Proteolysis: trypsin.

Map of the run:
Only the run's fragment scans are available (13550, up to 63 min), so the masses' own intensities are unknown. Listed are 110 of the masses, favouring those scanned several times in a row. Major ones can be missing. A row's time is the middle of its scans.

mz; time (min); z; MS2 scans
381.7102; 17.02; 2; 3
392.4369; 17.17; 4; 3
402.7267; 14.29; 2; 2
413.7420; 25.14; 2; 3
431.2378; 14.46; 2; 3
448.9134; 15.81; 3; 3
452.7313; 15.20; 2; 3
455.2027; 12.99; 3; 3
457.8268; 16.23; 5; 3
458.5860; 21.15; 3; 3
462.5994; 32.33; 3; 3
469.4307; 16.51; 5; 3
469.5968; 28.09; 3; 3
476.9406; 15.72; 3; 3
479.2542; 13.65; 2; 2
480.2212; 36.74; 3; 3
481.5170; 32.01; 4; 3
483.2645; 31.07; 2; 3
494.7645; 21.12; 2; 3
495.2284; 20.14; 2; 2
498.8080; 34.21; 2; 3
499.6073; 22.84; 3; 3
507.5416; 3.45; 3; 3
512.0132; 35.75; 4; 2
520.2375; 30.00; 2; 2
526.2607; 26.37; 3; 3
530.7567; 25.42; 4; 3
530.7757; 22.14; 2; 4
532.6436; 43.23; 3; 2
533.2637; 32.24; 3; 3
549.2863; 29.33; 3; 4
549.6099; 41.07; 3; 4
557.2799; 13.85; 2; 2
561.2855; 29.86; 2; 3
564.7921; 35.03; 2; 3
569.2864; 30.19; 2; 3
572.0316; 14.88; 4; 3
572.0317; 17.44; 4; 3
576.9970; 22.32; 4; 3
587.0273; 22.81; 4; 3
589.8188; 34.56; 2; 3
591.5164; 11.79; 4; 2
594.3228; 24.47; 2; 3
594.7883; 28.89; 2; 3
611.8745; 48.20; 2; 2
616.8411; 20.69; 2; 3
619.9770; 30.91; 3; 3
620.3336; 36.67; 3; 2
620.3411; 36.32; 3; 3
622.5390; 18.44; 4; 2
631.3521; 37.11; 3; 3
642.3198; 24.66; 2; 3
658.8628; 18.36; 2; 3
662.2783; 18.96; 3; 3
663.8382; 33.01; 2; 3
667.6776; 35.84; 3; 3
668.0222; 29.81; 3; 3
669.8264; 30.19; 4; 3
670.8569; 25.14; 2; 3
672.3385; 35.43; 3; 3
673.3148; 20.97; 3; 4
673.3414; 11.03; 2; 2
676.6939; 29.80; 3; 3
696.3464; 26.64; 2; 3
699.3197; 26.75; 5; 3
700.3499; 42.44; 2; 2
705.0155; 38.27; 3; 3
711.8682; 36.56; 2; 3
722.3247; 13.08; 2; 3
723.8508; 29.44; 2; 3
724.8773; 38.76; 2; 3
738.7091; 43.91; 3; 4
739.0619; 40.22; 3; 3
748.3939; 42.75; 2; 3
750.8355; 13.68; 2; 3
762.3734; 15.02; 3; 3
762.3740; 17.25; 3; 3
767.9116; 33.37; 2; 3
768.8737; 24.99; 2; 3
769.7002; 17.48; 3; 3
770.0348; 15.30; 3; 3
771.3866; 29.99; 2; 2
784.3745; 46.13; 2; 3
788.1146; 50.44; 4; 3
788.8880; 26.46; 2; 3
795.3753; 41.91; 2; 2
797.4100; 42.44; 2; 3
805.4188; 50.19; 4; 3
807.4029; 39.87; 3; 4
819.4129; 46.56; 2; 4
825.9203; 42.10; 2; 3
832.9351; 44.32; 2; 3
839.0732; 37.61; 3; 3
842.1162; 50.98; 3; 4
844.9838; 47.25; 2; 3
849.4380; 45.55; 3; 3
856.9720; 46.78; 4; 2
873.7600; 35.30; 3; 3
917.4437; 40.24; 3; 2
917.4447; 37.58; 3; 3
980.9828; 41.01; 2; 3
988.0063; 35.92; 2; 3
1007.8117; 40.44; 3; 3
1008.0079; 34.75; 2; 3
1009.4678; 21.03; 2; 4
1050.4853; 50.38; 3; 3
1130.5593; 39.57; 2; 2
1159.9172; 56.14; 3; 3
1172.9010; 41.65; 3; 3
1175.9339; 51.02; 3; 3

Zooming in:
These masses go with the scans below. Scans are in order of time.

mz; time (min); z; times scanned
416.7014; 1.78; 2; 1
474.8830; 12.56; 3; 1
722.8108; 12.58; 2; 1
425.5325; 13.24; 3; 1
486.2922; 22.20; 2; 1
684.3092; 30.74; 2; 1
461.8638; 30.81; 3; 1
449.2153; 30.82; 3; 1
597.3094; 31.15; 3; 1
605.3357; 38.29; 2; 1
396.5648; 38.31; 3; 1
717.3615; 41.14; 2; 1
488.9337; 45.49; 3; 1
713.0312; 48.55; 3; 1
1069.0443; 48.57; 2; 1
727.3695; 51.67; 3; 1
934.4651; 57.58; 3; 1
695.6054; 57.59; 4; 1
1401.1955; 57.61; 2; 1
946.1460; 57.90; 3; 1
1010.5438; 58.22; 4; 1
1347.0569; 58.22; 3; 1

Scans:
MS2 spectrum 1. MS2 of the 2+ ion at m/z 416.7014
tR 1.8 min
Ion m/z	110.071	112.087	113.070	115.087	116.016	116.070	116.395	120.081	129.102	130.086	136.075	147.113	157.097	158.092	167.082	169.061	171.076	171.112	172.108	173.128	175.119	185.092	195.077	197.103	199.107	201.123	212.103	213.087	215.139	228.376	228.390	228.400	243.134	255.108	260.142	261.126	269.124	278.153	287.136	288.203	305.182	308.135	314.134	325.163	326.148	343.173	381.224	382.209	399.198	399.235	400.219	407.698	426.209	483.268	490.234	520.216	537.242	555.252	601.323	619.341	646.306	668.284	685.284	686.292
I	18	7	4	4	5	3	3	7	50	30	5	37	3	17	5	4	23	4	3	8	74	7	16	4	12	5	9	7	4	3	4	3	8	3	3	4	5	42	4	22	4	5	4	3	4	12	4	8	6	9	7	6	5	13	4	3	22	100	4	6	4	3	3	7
Marked peaks: y1 147.113, y2 278.153, b2 213.087, b4 426.209, b5 555.252, b6 686.292, y1-18 129.102, y1-17 130.086, y2-18 260.142, y2-17 261.126, b2-18 195.077, b5-18 537.242, b5-18(2+) 269.124, b6-18 668.284, a2 185.092, precursor-18(2+) 407.698, internal-GRE-18 325.163, internal-GRE 343.173, imm R-17 112.087
Top candidate: Q[Ammonia-loss]TGREMK (prob. 0.25)

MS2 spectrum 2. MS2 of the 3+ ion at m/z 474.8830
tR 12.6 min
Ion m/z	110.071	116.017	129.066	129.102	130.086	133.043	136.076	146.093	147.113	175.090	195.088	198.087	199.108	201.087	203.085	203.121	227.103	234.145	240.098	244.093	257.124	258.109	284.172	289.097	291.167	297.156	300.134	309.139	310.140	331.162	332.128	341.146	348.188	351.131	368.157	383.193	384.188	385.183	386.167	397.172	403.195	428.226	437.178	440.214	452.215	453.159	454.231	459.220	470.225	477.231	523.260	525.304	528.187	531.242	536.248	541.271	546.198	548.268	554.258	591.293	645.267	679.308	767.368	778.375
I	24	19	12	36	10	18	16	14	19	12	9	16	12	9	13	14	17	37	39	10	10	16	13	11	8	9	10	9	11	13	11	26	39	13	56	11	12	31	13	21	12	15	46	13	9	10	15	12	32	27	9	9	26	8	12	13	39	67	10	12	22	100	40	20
Marked peaks: y1 147.113, y2 234.145, y3 348.188, y4 477.231, y5 548.268, y6 679.308, y7 778.375, b2 258.109, b3 386.167, b4 546.198, b5 645.267, y1-18 129.102, y1-17 130.086, y3-17 331.162, y4-18 459.220, y5-17 531.242, b2-18 240.098, b3-18 368.157, b4-18 528.187, internal-MA-28 175.090, internal-AE 201.087, internal-MA 203.085, internal-EN 244.093, internal-QQ 257.124, internal-QC[Carbamidomethyl] 289.097, internal-MAE 332.128, imm C(cam) 133.043
Top candidate: EQQC[Carbamidomethyl]VVMAENSK (prob. 0.99)

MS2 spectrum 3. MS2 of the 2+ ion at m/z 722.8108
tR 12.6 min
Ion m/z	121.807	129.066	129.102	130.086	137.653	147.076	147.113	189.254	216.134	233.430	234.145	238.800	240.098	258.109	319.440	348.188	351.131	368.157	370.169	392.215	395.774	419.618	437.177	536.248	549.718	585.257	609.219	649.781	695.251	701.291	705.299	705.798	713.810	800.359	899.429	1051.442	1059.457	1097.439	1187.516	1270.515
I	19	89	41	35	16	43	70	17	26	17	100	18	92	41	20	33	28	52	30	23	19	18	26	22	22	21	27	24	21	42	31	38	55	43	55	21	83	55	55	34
Compared with scan 2, the neutral mass is about 21.98 Da heavier. Recurring here: scan 2's b2, y1, y2 and y3. Shifted by that mass: that scan's y6 to 701.291, y7 to 800.359.
Marked peaks: y1 147.113, y2 234.145, y3 348.188, y6 701.291, y7 800.359, y8 899.429, y9 1059.457, y10 1187.516, b2 258.109, b9 1097.439, y1-18 129.102, y1-17 130.086, y2-18 216.134, y10-18(2+) 585.257, y11-17(2+) 649.781, b2-18 240.098, b3-18 368.157, precursor-18(2+) 713.810
Top candidate: EQQC[Carbamidomethyl]VVMAENSK, carrying a sodium ion in place of a proton (+21.982 Da) at an undetermined site (prob. 0.90)

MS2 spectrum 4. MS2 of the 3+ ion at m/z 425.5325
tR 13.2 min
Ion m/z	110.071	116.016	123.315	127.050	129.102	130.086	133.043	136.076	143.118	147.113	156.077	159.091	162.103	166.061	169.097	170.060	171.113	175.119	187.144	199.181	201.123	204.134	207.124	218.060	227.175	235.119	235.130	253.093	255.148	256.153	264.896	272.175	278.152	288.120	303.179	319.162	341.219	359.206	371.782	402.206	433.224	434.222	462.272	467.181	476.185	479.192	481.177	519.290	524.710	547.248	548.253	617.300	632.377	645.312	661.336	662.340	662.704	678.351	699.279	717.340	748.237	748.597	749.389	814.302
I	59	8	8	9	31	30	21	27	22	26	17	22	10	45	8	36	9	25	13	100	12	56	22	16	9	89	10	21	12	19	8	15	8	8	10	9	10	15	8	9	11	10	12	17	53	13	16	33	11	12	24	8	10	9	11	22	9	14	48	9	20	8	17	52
Marked peaks: y1 147.113, y2 204.134, y3 319.162, y4 479.192, y6 699.279, y7 814.302, y8(2+) 476.185, y9(2+) 524.710, b2 227.175, y1-18 129.102, y1-17 130.086, y8-18(2+) 467.181, a2 199.181, imm H 110.071, imm C(cam) 133.043, imm Y 136.076
Top candidate: LIPHN[Deamidated]GYC[Carbamidomethyl]DGK (prob. 0.99)

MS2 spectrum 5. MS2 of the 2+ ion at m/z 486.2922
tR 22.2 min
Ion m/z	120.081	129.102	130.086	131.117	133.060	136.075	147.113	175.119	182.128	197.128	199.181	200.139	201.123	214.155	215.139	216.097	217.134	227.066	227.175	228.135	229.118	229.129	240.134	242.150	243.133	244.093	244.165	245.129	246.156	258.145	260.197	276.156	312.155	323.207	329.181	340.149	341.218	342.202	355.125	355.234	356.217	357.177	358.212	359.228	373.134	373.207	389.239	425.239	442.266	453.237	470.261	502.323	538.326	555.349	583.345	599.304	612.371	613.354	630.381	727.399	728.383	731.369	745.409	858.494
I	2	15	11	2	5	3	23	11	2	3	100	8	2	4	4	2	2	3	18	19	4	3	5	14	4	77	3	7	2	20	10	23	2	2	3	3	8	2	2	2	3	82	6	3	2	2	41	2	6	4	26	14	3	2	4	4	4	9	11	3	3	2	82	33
Marked peaks: y1 147.113, y2 276.156, y3 389.239, y4 502.323, y5 630.381, y6 745.409, y6(2+) 373.207, y7 858.494, b2 227.175, b3 342.202, b4 470.261, b5 583.345, y1-18 129.102, y1-17 130.086, y2-18 258.145, y5-18 612.371, y5-17 613.354, y6-18 727.399, y6-17 728.383, b4-17 453.237, a2 199.181, a4 442.266, a5 555.349, internal-ID-28 201.123, internal-QI-28 214.155, internal-IE-28 215.139, internal-DQ-28 216.097, internal-ID 229.118, internal-QI 242.150, internal-IE 243.133, internal-DQ 244.093, internal-QII 355.234, internal-IIE 356.217, internal-IDQ 357.177
Top candidate: IIDQIIEK (prob. 0.99)

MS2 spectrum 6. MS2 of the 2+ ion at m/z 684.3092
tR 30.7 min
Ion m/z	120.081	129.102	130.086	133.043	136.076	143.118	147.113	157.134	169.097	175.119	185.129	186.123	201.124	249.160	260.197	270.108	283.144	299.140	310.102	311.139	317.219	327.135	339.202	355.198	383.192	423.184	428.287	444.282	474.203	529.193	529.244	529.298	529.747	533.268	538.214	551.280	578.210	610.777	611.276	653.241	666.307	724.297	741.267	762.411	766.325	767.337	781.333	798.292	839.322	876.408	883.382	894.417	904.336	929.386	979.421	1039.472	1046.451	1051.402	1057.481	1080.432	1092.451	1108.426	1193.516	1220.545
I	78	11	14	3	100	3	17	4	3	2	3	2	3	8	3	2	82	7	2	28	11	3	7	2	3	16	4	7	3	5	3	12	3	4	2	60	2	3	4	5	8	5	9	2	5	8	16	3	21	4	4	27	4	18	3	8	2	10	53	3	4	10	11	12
Marked peaks: y1 147.113, y2 260.197, y3 317.219, y5 529.298, y6 666.307, y7 781.333, y8 894.417, y9 1057.481, y9(2+) 529.244, y10 1220.545, y10(2+) 610.777, b2 311.139, b3 474.203, b6 839.322, b8 1051.402, b9 1108.426, y1-18 129.102, y1-17 130.086, y8-18 876.408, y9-18 1039.472, a2 283.144, a9 1080.432, internal-PDG 270.108, internal-YY-28 299.140, internal-YY 327.135, internal-PDGL 383.192, internal-YIDD[Cation:Na] 529.193, imm F 120.081, imm Y 136.076, y9(2+) isotope 529.747, y10(2+) isotope 611.276
Top candidate: FYYIDDPDGLK with a sodium ion in place of a proton (+21.982 Da) (unlocalised) (prob. 0.90)

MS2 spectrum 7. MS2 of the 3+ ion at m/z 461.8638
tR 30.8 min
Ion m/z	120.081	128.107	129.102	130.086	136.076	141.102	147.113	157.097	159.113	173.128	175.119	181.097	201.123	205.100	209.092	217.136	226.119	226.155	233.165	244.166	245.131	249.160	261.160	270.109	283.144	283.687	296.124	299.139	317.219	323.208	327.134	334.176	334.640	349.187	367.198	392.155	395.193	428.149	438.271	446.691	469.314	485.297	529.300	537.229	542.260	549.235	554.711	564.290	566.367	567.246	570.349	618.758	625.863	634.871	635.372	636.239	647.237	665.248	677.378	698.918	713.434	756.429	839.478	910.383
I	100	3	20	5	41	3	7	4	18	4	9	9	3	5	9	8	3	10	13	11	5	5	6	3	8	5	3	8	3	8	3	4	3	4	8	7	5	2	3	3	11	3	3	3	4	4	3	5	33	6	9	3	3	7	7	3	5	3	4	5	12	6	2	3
Compared with scan 6, this peptide measures about 15.97 Da heavier. Shared peaks include scan 6's y1, y3 and y5. Moved by the same mass, divided by the ion's charge: scan 6's y8 to 910.383, y9(2+) to 537.229, y10(2+) to 618.758.
Marked peaks: y1 147.113, y3 317.219, y3(2+) 159.113, y5 529.300, y8 910.383, y9(2+) 537.229, y10(2+) 618.758, y1-18 129.102, y1-17 130.086, y8-18(2+) 446.691, a2 283.144, internal-PDG 270.109, imm F 120.081, imm Y 136.076
Top candidate: FYYIDDPDGLK, carrying a calcium ion in place of two protons (+37.947 Da) at an undetermined site (prob. 0.70)

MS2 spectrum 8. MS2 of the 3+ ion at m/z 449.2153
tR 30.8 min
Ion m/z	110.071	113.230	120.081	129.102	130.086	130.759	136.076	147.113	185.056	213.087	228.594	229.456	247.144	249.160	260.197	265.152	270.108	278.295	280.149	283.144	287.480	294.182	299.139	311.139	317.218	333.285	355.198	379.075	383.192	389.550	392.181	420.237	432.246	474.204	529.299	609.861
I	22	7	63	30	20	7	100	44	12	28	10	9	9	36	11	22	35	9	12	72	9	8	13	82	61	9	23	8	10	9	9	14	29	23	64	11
Compared with scan 6, this peptide measures about 21.98 Da lighter. The peaks in common include that scan's b2, b3, y1, y2, y3 and y5.
Marked peaks: y1 147.113, y2 260.197, y3 317.218, y4 432.246, y5 529.299, y5(2+) 265.152, b2 311.139, b3 474.204, y1-18 129.102, y1-17 130.086, a2 283.144, internal-DP 213.087, internal-PDG 270.108, internal-PDGL 383.192, internal-YID 392.181, imm F 120.081, imm Y 136.076
Top candidate: FYYIDDPDGLK (prob. 0.99)

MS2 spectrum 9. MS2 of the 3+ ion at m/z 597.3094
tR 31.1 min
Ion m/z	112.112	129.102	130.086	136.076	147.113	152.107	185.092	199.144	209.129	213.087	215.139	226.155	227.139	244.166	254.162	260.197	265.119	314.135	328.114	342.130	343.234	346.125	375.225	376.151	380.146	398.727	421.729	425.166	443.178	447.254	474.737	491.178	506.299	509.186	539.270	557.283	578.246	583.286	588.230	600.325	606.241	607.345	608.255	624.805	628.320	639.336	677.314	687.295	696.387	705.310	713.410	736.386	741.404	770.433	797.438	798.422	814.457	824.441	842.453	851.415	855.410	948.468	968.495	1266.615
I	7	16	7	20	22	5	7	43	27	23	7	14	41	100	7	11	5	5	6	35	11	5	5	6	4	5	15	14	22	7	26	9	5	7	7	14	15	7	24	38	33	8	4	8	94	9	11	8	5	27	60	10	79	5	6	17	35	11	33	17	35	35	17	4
Marked peaks: no ion series assigned
Top candidate: unidentified

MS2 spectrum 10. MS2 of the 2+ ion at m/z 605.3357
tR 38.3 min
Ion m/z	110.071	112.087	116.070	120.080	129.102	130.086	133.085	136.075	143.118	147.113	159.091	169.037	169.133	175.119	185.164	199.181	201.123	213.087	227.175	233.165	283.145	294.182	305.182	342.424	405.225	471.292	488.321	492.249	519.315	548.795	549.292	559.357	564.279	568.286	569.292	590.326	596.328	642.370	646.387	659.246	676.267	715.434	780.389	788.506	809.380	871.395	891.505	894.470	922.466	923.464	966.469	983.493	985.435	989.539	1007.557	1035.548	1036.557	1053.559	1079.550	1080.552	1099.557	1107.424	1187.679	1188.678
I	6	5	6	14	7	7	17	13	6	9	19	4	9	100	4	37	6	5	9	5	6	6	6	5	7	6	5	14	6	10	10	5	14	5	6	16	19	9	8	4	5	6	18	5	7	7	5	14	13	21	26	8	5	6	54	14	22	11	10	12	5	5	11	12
Marked peaks: y1 175.119, y4 488.321, y5 559.357, y6 646.387, y8 983.493, y8(2+) 492.249, y9(2+) 548.795, b2 227.175, b4 564.279, b7 809.380, b8 922.466, b9 1035.548, y4-17 471.292, y7-17 780.389, y8-17 966.469, y9-17 1079.550, a2 199.181, a8 894.470, a9 1007.557, precursor-18(2+) 596.328, internal-SL 201.123, imm R-17 112.087, imm W 159.091, y9(2+) isotope 549.292, y9-17 isotope 1080.552
Top candidate: ILWESASLLR plus a sodium ion in place of a proton (+21.982 Da), site not determined (prob. 0.90)

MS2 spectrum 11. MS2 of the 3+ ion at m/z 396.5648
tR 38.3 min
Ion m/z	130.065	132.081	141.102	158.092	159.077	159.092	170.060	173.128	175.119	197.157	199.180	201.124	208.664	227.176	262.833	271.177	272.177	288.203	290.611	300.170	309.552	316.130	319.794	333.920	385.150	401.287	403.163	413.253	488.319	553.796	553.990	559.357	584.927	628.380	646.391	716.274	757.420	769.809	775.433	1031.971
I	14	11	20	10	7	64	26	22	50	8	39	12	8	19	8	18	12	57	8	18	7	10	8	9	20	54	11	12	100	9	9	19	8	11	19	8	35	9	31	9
Relative to scan 10, the neutral mass is about 21.98 Da lighter. Shared peaks include that scan's b2, y1, y4, y5 and y6.
Marked peaks: y1 175.119, y2 288.203, y3 401.287, y4 488.319, y5 559.357, y6 646.391, y7 775.433, b2 227.176, b3 413.253, y1-17 158.092, y2-17 271.177, y6-18 628.380, y7-18 757.420, a2 199.180, internal-SA 159.077, internal-SL-28 173.128, internal-SL 201.124, internal-LW-28 272.177, internal-LW 300.170, internal-WE 316.130, internal-WES-18 385.150, internal-WES 403.163, imm W 159.092
Top candidate: ILWESASLLR (prob. 0.99)

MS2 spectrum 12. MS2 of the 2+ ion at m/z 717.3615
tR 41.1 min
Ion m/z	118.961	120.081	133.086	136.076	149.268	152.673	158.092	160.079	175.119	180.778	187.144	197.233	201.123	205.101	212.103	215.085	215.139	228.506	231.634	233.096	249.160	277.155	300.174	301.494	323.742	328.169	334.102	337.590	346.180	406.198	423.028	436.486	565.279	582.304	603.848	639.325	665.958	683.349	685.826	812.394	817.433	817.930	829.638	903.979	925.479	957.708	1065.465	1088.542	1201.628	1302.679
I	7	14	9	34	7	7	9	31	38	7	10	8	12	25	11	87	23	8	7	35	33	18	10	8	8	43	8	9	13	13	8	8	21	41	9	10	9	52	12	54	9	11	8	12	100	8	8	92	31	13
Marked peaks: y1 175.119, y4 582.304, y5 683.349, y6 812.394, y7 925.479, y8 1088.542, y9 1201.628, y10 1302.679, b2 233.096, b3 346.180, y1-17 158.092, y4-17 565.279, b2-18 215.085, b3-18 328.169, a2 205.101, internal-TL-28 187.144, internal-TL 215.139, internal-LY-28 249.160, internal-LY 277.155, internal-YLE 406.198, imm F 120.081, imm Y 136.076
Top candidate: MTLYLETPYFR (prob. 0.99)

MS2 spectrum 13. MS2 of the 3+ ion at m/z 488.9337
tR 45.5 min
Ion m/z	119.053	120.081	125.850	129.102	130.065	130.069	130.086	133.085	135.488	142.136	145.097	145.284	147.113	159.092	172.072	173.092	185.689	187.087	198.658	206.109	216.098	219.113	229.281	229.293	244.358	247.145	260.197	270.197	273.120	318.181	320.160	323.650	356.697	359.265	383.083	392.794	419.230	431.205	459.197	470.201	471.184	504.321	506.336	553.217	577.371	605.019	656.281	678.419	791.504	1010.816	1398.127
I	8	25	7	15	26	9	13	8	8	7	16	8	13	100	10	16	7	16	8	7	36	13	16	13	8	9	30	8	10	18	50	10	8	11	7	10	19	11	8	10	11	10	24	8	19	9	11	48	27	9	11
Marked peaks: y1 147.113, y2 260.197, y3 359.265, y4 506.336, y5 577.371, y6 678.419, y7 791.504, b2 216.098, b3 273.120, y1-18 129.102, y1-17 130.086, b5-18 470.201, b5-17 471.184, b6-18 656.281, internal-TA-28 145.097, internal-GN 172.072, internal-TA 173.092, internal-AF 219.113, internal-FV 247.145, internal-AFV 318.181, internal-TAF 320.160, internal-TAFV 419.230, internal-GNTW 459.197, imm F 120.081, imm W 159.092
Top candidate: SQGNTWLTAFVLK (prob. 0.99)

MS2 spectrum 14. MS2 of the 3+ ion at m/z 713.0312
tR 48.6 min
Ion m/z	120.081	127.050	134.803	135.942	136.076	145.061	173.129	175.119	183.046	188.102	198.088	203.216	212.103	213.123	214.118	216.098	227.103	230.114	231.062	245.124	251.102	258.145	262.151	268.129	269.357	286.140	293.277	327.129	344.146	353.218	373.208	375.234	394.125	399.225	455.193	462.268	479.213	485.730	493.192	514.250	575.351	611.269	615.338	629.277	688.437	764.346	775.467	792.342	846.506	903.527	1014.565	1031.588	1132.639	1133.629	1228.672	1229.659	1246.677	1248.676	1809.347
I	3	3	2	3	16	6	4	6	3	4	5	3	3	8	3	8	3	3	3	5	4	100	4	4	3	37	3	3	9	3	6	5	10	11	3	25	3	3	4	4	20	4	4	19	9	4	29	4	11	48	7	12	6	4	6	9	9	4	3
Marked peaks: y1 175.119, y2 262.151, y3 375.234, y4 462.268, y5 575.351, y6 688.437, y7 775.467, y8 846.506, y9 903.527, y10 1031.588, y11 1132.639, y12 1246.677, b3 286.140, b4 399.225, b5 514.250, b6 629.277, b7 792.342, y2-17 245.124, y10-17 1014.565, y12-18 1228.672, y12-17 1229.659, b3-18 268.129, b6-18 611.269, a2 145.061, a3 258.145, a7 764.346, internal-NT-28 188.102, internal-NT-18 198.088, internal-TQ-18 212.103, internal-VN 214.118, internal-NT 216.098, internal-TQ 230.114, internal-DD 231.062, internal-LDD 344.146, internal-DDY 394.125, internal-DDYV 493.192, imm Y 136.076
Top candidate: GDLLDDYVNTQGASLLSLSR (prob. 0.99)

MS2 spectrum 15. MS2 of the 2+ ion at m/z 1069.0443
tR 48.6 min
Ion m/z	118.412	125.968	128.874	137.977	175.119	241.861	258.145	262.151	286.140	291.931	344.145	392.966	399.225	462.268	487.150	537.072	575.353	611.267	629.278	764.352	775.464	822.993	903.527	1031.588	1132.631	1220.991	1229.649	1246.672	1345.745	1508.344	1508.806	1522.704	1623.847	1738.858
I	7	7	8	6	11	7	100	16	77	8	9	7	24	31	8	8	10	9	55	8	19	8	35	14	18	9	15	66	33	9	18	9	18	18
Same neutral mass as scan 14, in a different charge state and at about the same time. Recurring here: scan 14's y2, y4, y5, y7, y9, y10, y11 and y12.
Marked peaks: y1 175.119, y2 262.151, y4 462.268, y5 575.353, y7 775.464, y9 903.527, y10 1031.588, y11 1132.631, y12 1246.672, y13 1345.745, y14 1508.806, y15 1623.847, y16 1738.858, b3 286.140, b4 399.225, b6 629.278, y12-17 1229.649, b6-18 611.267, a3 258.145, internal-LDD 344.145
Top candidate: GDLLDDYVNTQGASLLSLSR (prob. 0.99)

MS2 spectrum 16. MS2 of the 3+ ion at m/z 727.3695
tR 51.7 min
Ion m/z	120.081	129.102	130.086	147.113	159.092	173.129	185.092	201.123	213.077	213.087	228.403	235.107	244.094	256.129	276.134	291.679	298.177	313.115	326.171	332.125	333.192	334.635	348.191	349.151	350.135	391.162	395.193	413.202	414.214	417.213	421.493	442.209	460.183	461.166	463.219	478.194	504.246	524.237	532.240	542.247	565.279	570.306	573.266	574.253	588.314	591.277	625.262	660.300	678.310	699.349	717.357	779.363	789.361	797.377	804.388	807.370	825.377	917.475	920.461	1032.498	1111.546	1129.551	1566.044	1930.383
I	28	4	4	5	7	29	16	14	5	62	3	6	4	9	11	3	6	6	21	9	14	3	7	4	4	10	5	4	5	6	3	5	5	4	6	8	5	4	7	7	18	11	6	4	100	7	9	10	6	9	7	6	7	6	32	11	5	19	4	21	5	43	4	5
Marked peaks: y1 147.113, y2 333.192, y5 588.314, y6 717.357, y7 804.388, y8 917.475, y9 1032.498, y10 1129.551, y10(2+) 565.279, b2 201.123, b3 348.191, b5 591.277, b6 678.310, b7 825.377, y1-18 129.102, y1-17 130.086, y3-17 417.213, y5-18 570.306, y6-18 699.349, y10-18 1111.546, b5-18 573.266, b5-17 574.253, b6-18 660.300, b7-18 807.370, a2 173.129, internal-PD-28 185.092, internal-PD 213.087, internal-SF 235.107, internal-QD 244.094, internal-PGT 256.129, internal-FQ 276.134, internal-IPD 326.171, internal-DSF-18 332.125, internal-DSF 350.135, internal-FQD 391.162, internal-PDIS 413.202, internal-PGTW 442.209, internal-DSFL 463.219, internal-FQDS 478.194, internal-IFQD 504.246, internal-PDISE 542.247, imm F 120.081, imm W 159.092
Top candidate: SIFQDSFLIPDISEPGTWK (prob. 0.99)

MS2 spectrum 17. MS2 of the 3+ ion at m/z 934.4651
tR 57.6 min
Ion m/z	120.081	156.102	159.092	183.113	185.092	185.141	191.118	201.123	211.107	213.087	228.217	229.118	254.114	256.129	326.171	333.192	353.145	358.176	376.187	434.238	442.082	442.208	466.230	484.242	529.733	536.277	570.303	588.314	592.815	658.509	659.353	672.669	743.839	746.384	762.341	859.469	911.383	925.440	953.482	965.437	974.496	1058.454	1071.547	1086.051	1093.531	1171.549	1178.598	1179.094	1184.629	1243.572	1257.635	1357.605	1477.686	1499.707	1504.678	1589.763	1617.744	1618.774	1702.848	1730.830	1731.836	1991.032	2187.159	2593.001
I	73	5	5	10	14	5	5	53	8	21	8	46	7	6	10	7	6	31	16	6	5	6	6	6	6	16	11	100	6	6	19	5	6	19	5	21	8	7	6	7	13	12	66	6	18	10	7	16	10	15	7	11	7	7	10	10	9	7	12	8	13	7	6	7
Marked peaks: y2 333.192, y3 434.238, y5 588.314, y6 659.353, y7 746.384, y8 859.469, y9 974.496, y10 1071.547, y10(2+) 536.277, y11 1184.629, y11(2+) 592.815, y19(2+) 1086.051, b2 229.118, b3 376.187, b11 1243.572, b12 1357.605, b13 1504.678, b14 1617.744, b15 1730.830, y5-18 570.303, b2-18 211.107, b3-18 358.176, a2 201.123, a14 1589.763, a15 1702.848, internal-PS 185.092, internal-PD 213.087, internal-APS 256.129, internal-IPD 326.171, internal-PGTW 442.208, internal-PDISA 484.242, imm F 120.081, imm W 159.092, b15 isotope 1731.836
Top candidate: EVFAPSSIFQDNFLIPDISAPGTWK + a sodium ion in place of a proton (+21.982 Da) (site open) (prob. 0.90)

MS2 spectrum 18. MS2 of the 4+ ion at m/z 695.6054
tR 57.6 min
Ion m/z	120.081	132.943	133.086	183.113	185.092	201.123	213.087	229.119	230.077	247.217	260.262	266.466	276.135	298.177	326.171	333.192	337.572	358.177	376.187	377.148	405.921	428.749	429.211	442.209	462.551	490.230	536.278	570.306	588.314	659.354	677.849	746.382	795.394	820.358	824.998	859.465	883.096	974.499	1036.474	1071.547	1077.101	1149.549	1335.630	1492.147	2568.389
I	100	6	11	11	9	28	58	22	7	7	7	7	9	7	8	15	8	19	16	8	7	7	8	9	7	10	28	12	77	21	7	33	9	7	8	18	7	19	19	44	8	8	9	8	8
Relative to scan 17, the neutral mass is about 21.98 Da lighter. Shared peaks include scan 17's y2, y5, y6, y7, y8, y9, y10 and y10(2+). Moved by the same mass: scan 17's b12 to 1335.630.
Marked peaks: y2 333.192, y5 588.314, y6 659.354, y7 746.382, y8 859.465, y9 974.499, y10 1071.547, y10(2+) 536.278, b2 229.119, b3 376.187, b12 1335.630, y5-18 570.306, b3-18 358.177, b4-18 429.211, a2 201.123, internal-PS 185.092, internal-PD 213.087, internal-DN 230.077, internal-FQ 276.135, internal-IPD 326.171, internal-DNF 377.148, internal-PGTW 442.209, internal-DNFL 490.230, imm F 120.081
Top candidate: EVFAPSSIFQDNFLIPDISAPGTWK (prob. 0.90)

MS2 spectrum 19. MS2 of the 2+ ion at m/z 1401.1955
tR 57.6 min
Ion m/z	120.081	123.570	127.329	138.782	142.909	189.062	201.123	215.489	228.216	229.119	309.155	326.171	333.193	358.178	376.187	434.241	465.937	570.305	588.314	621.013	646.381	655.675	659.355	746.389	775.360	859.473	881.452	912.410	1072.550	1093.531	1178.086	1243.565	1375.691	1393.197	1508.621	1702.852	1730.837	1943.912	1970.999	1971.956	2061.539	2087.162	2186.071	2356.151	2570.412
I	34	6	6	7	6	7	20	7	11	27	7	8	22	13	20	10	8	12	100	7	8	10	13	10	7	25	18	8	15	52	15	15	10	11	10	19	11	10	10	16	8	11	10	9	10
The same neutral mass as scan 17, at another charge and at about the same time. Recurring here: that scan's b11, b15, y2, y3, y5, y6, y7 and y8.
Marked peaks: y2 333.193, y3 434.241, y5 588.314, y6 659.355, y7 746.389, y8 859.473, y17 1970.999, y21(2+) 1178.086, b2 229.119, b3 376.187, b11 1243.565, b15 1730.837, y5-18 570.305, b3-18 358.178, a2 201.123, a15 1702.852, internal-IPD 326.171, imm F 120.081
Top candidate: EVFAPSSIFQDNFLIPDISAPGTWK with a sodium ion in place of a proton (+21.982 Da) (unlocalised) (prob. 0.90)

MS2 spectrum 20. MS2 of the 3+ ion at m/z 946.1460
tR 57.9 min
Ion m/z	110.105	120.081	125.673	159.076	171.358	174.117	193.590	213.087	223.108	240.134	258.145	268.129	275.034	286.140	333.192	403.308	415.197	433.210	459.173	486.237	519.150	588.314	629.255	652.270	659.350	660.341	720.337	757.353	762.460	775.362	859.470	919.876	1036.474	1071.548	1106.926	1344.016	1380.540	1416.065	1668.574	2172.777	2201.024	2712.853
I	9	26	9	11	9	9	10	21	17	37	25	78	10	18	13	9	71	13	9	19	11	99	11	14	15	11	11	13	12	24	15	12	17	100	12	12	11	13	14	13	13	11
Marked peaks: y2 333.192, y5 588.314, y6 659.350, y8 859.470, y10 1071.548, b2 286.140, b3 433.210, b7 775.362, b2-18 268.129, b3-18 415.197, b4-18 486.237, b7-18 757.353, a1 159.076, a2 258.145, internal-PD 213.087, imm F 120.081
Top candidate: E[Carbamidomethyl]VFAPSSIFQDNFLIPDISAPGTWK (prob. 0.25) or [Carbamidomethyl]-EVFAPSSIFQDNFLIPDISAPGTWK (prob. 0.10)

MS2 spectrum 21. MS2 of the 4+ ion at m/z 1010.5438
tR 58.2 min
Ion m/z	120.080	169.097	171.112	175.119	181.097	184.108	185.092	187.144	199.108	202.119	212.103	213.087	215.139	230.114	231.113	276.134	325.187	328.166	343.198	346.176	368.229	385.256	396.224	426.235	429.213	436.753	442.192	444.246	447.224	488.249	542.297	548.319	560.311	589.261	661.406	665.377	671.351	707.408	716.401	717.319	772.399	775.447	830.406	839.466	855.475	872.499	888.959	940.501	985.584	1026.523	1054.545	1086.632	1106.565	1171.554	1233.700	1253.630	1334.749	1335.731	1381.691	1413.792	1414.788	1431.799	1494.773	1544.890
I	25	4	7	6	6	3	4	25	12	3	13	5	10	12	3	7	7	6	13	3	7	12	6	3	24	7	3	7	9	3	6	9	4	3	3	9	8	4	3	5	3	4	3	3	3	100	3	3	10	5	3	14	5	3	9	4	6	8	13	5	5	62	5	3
Marked peaks: y1 175.119, y3 385.256, y4 548.319, y5 661.406, y6 775.447, y7 872.499, y7(2+) 436.753, y8 985.584, y9 1086.632, y10 1233.700, y11 1334.749, y12 1431.799, y12(2+) 716.401, y13 1544.890, b2 215.139, b3 343.198, b4 444.246, b8 839.466, y3-17 368.229, y7-17 855.475, y12-18 1413.792, b3-18 325.187, b4-18 426.235, b7-18 707.408, a2 187.144, internal-PA 169.097, internal-LG 171.112, internal-TP-18 181.097, internal-PN-28 184.108, internal-PS 185.092, internal-TP 199.108, internal-QT-28 202.119, internal-PN 212.103, internal-QT 230.114, internal-FQ 276.134, internal-PTF-18 328.166, internal-PTF 346.176, internal-PALN 396.224, internal-PSQE 442.192, internal-PTFT 447.224, internal-PNLY 488.249, internal-PTFTI 560.311, internal-PSQEF 589.261, internal-PLGFHL 665.377, internal-PALNFQ 671.351, internal-PSQEFQ 717.319, imm F 120.080, y12-18 isotope 1414.788
Top candidate: TIQTPALNFQPLGFHLPSQEFQIPTFTIPNLYPLR (prob. 0.99)

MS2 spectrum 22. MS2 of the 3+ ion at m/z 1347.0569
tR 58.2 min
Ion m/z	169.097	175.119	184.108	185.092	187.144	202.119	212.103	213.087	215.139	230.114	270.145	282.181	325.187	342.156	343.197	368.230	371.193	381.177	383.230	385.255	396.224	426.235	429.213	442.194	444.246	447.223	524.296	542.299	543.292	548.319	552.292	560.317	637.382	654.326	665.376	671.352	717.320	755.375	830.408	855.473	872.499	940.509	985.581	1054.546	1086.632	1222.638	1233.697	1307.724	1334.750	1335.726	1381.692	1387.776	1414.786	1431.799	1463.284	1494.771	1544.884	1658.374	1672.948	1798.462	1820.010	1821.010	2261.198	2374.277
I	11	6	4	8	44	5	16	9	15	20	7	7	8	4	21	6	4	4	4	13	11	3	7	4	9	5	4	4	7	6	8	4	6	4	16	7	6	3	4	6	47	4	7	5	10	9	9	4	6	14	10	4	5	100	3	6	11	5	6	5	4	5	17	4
Same neutral mass as scan 21, in a different charge state and at about the same time. Recurring here: scan 21's y4, y7, y8, y9, y10, y11, y12 and y13.
Marked peaks: y1 175.119, y3 385.255, y4 548.319, y7 872.499, y8 985.581, y9 1086.632, y10 1233.697, y11 1334.750, y12 1431.799, y13 1544.884, y14 1672.948, y15 1820.010, y19 2261.198, y20 2374.277, y25(2+) 1463.284, y31(2+) 1798.462, b2 215.139, b3 343.197, b4 444.246, y3-17 368.230, y7-17 855.473, b3-18 325.187, b4-18 426.235, a2 187.144, internal-PA 169.097, internal-PN-28 184.108, internal-PS 185.092, internal-QT-28 202.119, internal-PN 212.103, internal-QT 230.114, internal-TPA 270.145, internal-PAL 282.181, internal-GFH 342.156, internal-TPAL 383.230, internal-PALN 396.224, internal-PSQE 442.194, internal-PTFT 447.223, internal-PALNF 543.292, internal-PLGFH 552.292, internal-PLGFHL 665.376, internal-PALNFQ 671.352, internal-PSQEFQ 717.320, y15 isotope 1821.010
Top candidate: TIQTPALNFQPLGFHLPSQEFQIPTFTIPNLYPLR (prob. 0.99)

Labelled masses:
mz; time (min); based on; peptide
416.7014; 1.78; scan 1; Q[Ammonia-loss]TGREMK (only a guess)
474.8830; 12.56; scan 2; EQQC[Carbamidomethyl]VVMAENSK
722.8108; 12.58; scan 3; EQQC[Carbamidomethyl]VVMAENSK + a sodium ion in place of a proton (+21.982 Da) (site open)
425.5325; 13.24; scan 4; LIPHN[Deamidated]GYC[Carbamidomethyl]DGK
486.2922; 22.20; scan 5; IIDQIIEK
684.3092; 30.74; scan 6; FYYIDDPDGLK plus a sodium ion in place of a proton (+21.982 Da), site not determined
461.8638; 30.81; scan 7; FYYIDDPDGLK and a calcium ion in place of two protons (+37.947 Da), position not fixed by the fragments (uncertain)
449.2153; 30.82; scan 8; FYYIDDPDGLK
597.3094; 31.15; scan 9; not assigned
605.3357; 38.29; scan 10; ILWESASLLR plus a sodium ion in place of a proton (+21.982 Da), site not determined
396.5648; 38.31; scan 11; ILWESASLLR
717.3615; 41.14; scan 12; MTLYLETPYFR
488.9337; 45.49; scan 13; SQGNTWLTAFVLK
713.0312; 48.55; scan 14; GDLLDDYVNTQGASLLSLSR
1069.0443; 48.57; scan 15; GDLLDDYVNTQGASLLSLSR
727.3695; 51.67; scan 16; SIFQDSFLIPDISEPGTWK
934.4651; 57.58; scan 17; EVFAPSSIFQDNFLIPDISAPGTWK, carrying a sodium ion in place of a proton (+21.982 Da) at an undetermined site
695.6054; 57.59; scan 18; EVFAPSSIFQDNFLIPDISAPGTWK
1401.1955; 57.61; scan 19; EVFAPSSIFQDNFLIPDISAPGTWK plus a sodium ion in place of a proton (+21.982 Da), site not determined
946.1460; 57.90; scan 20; E[Carbamidomethyl]VFAPSSIFQDNFLIPDISAPGTWK (only a guess)
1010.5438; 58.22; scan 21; TIQTPALNFQPLGFHLPSQEFQIPTFTIPNLYPLR
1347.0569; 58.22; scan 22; TIQTPALNFQPLGFHLPSQEFQIPTFTIPNLYPLR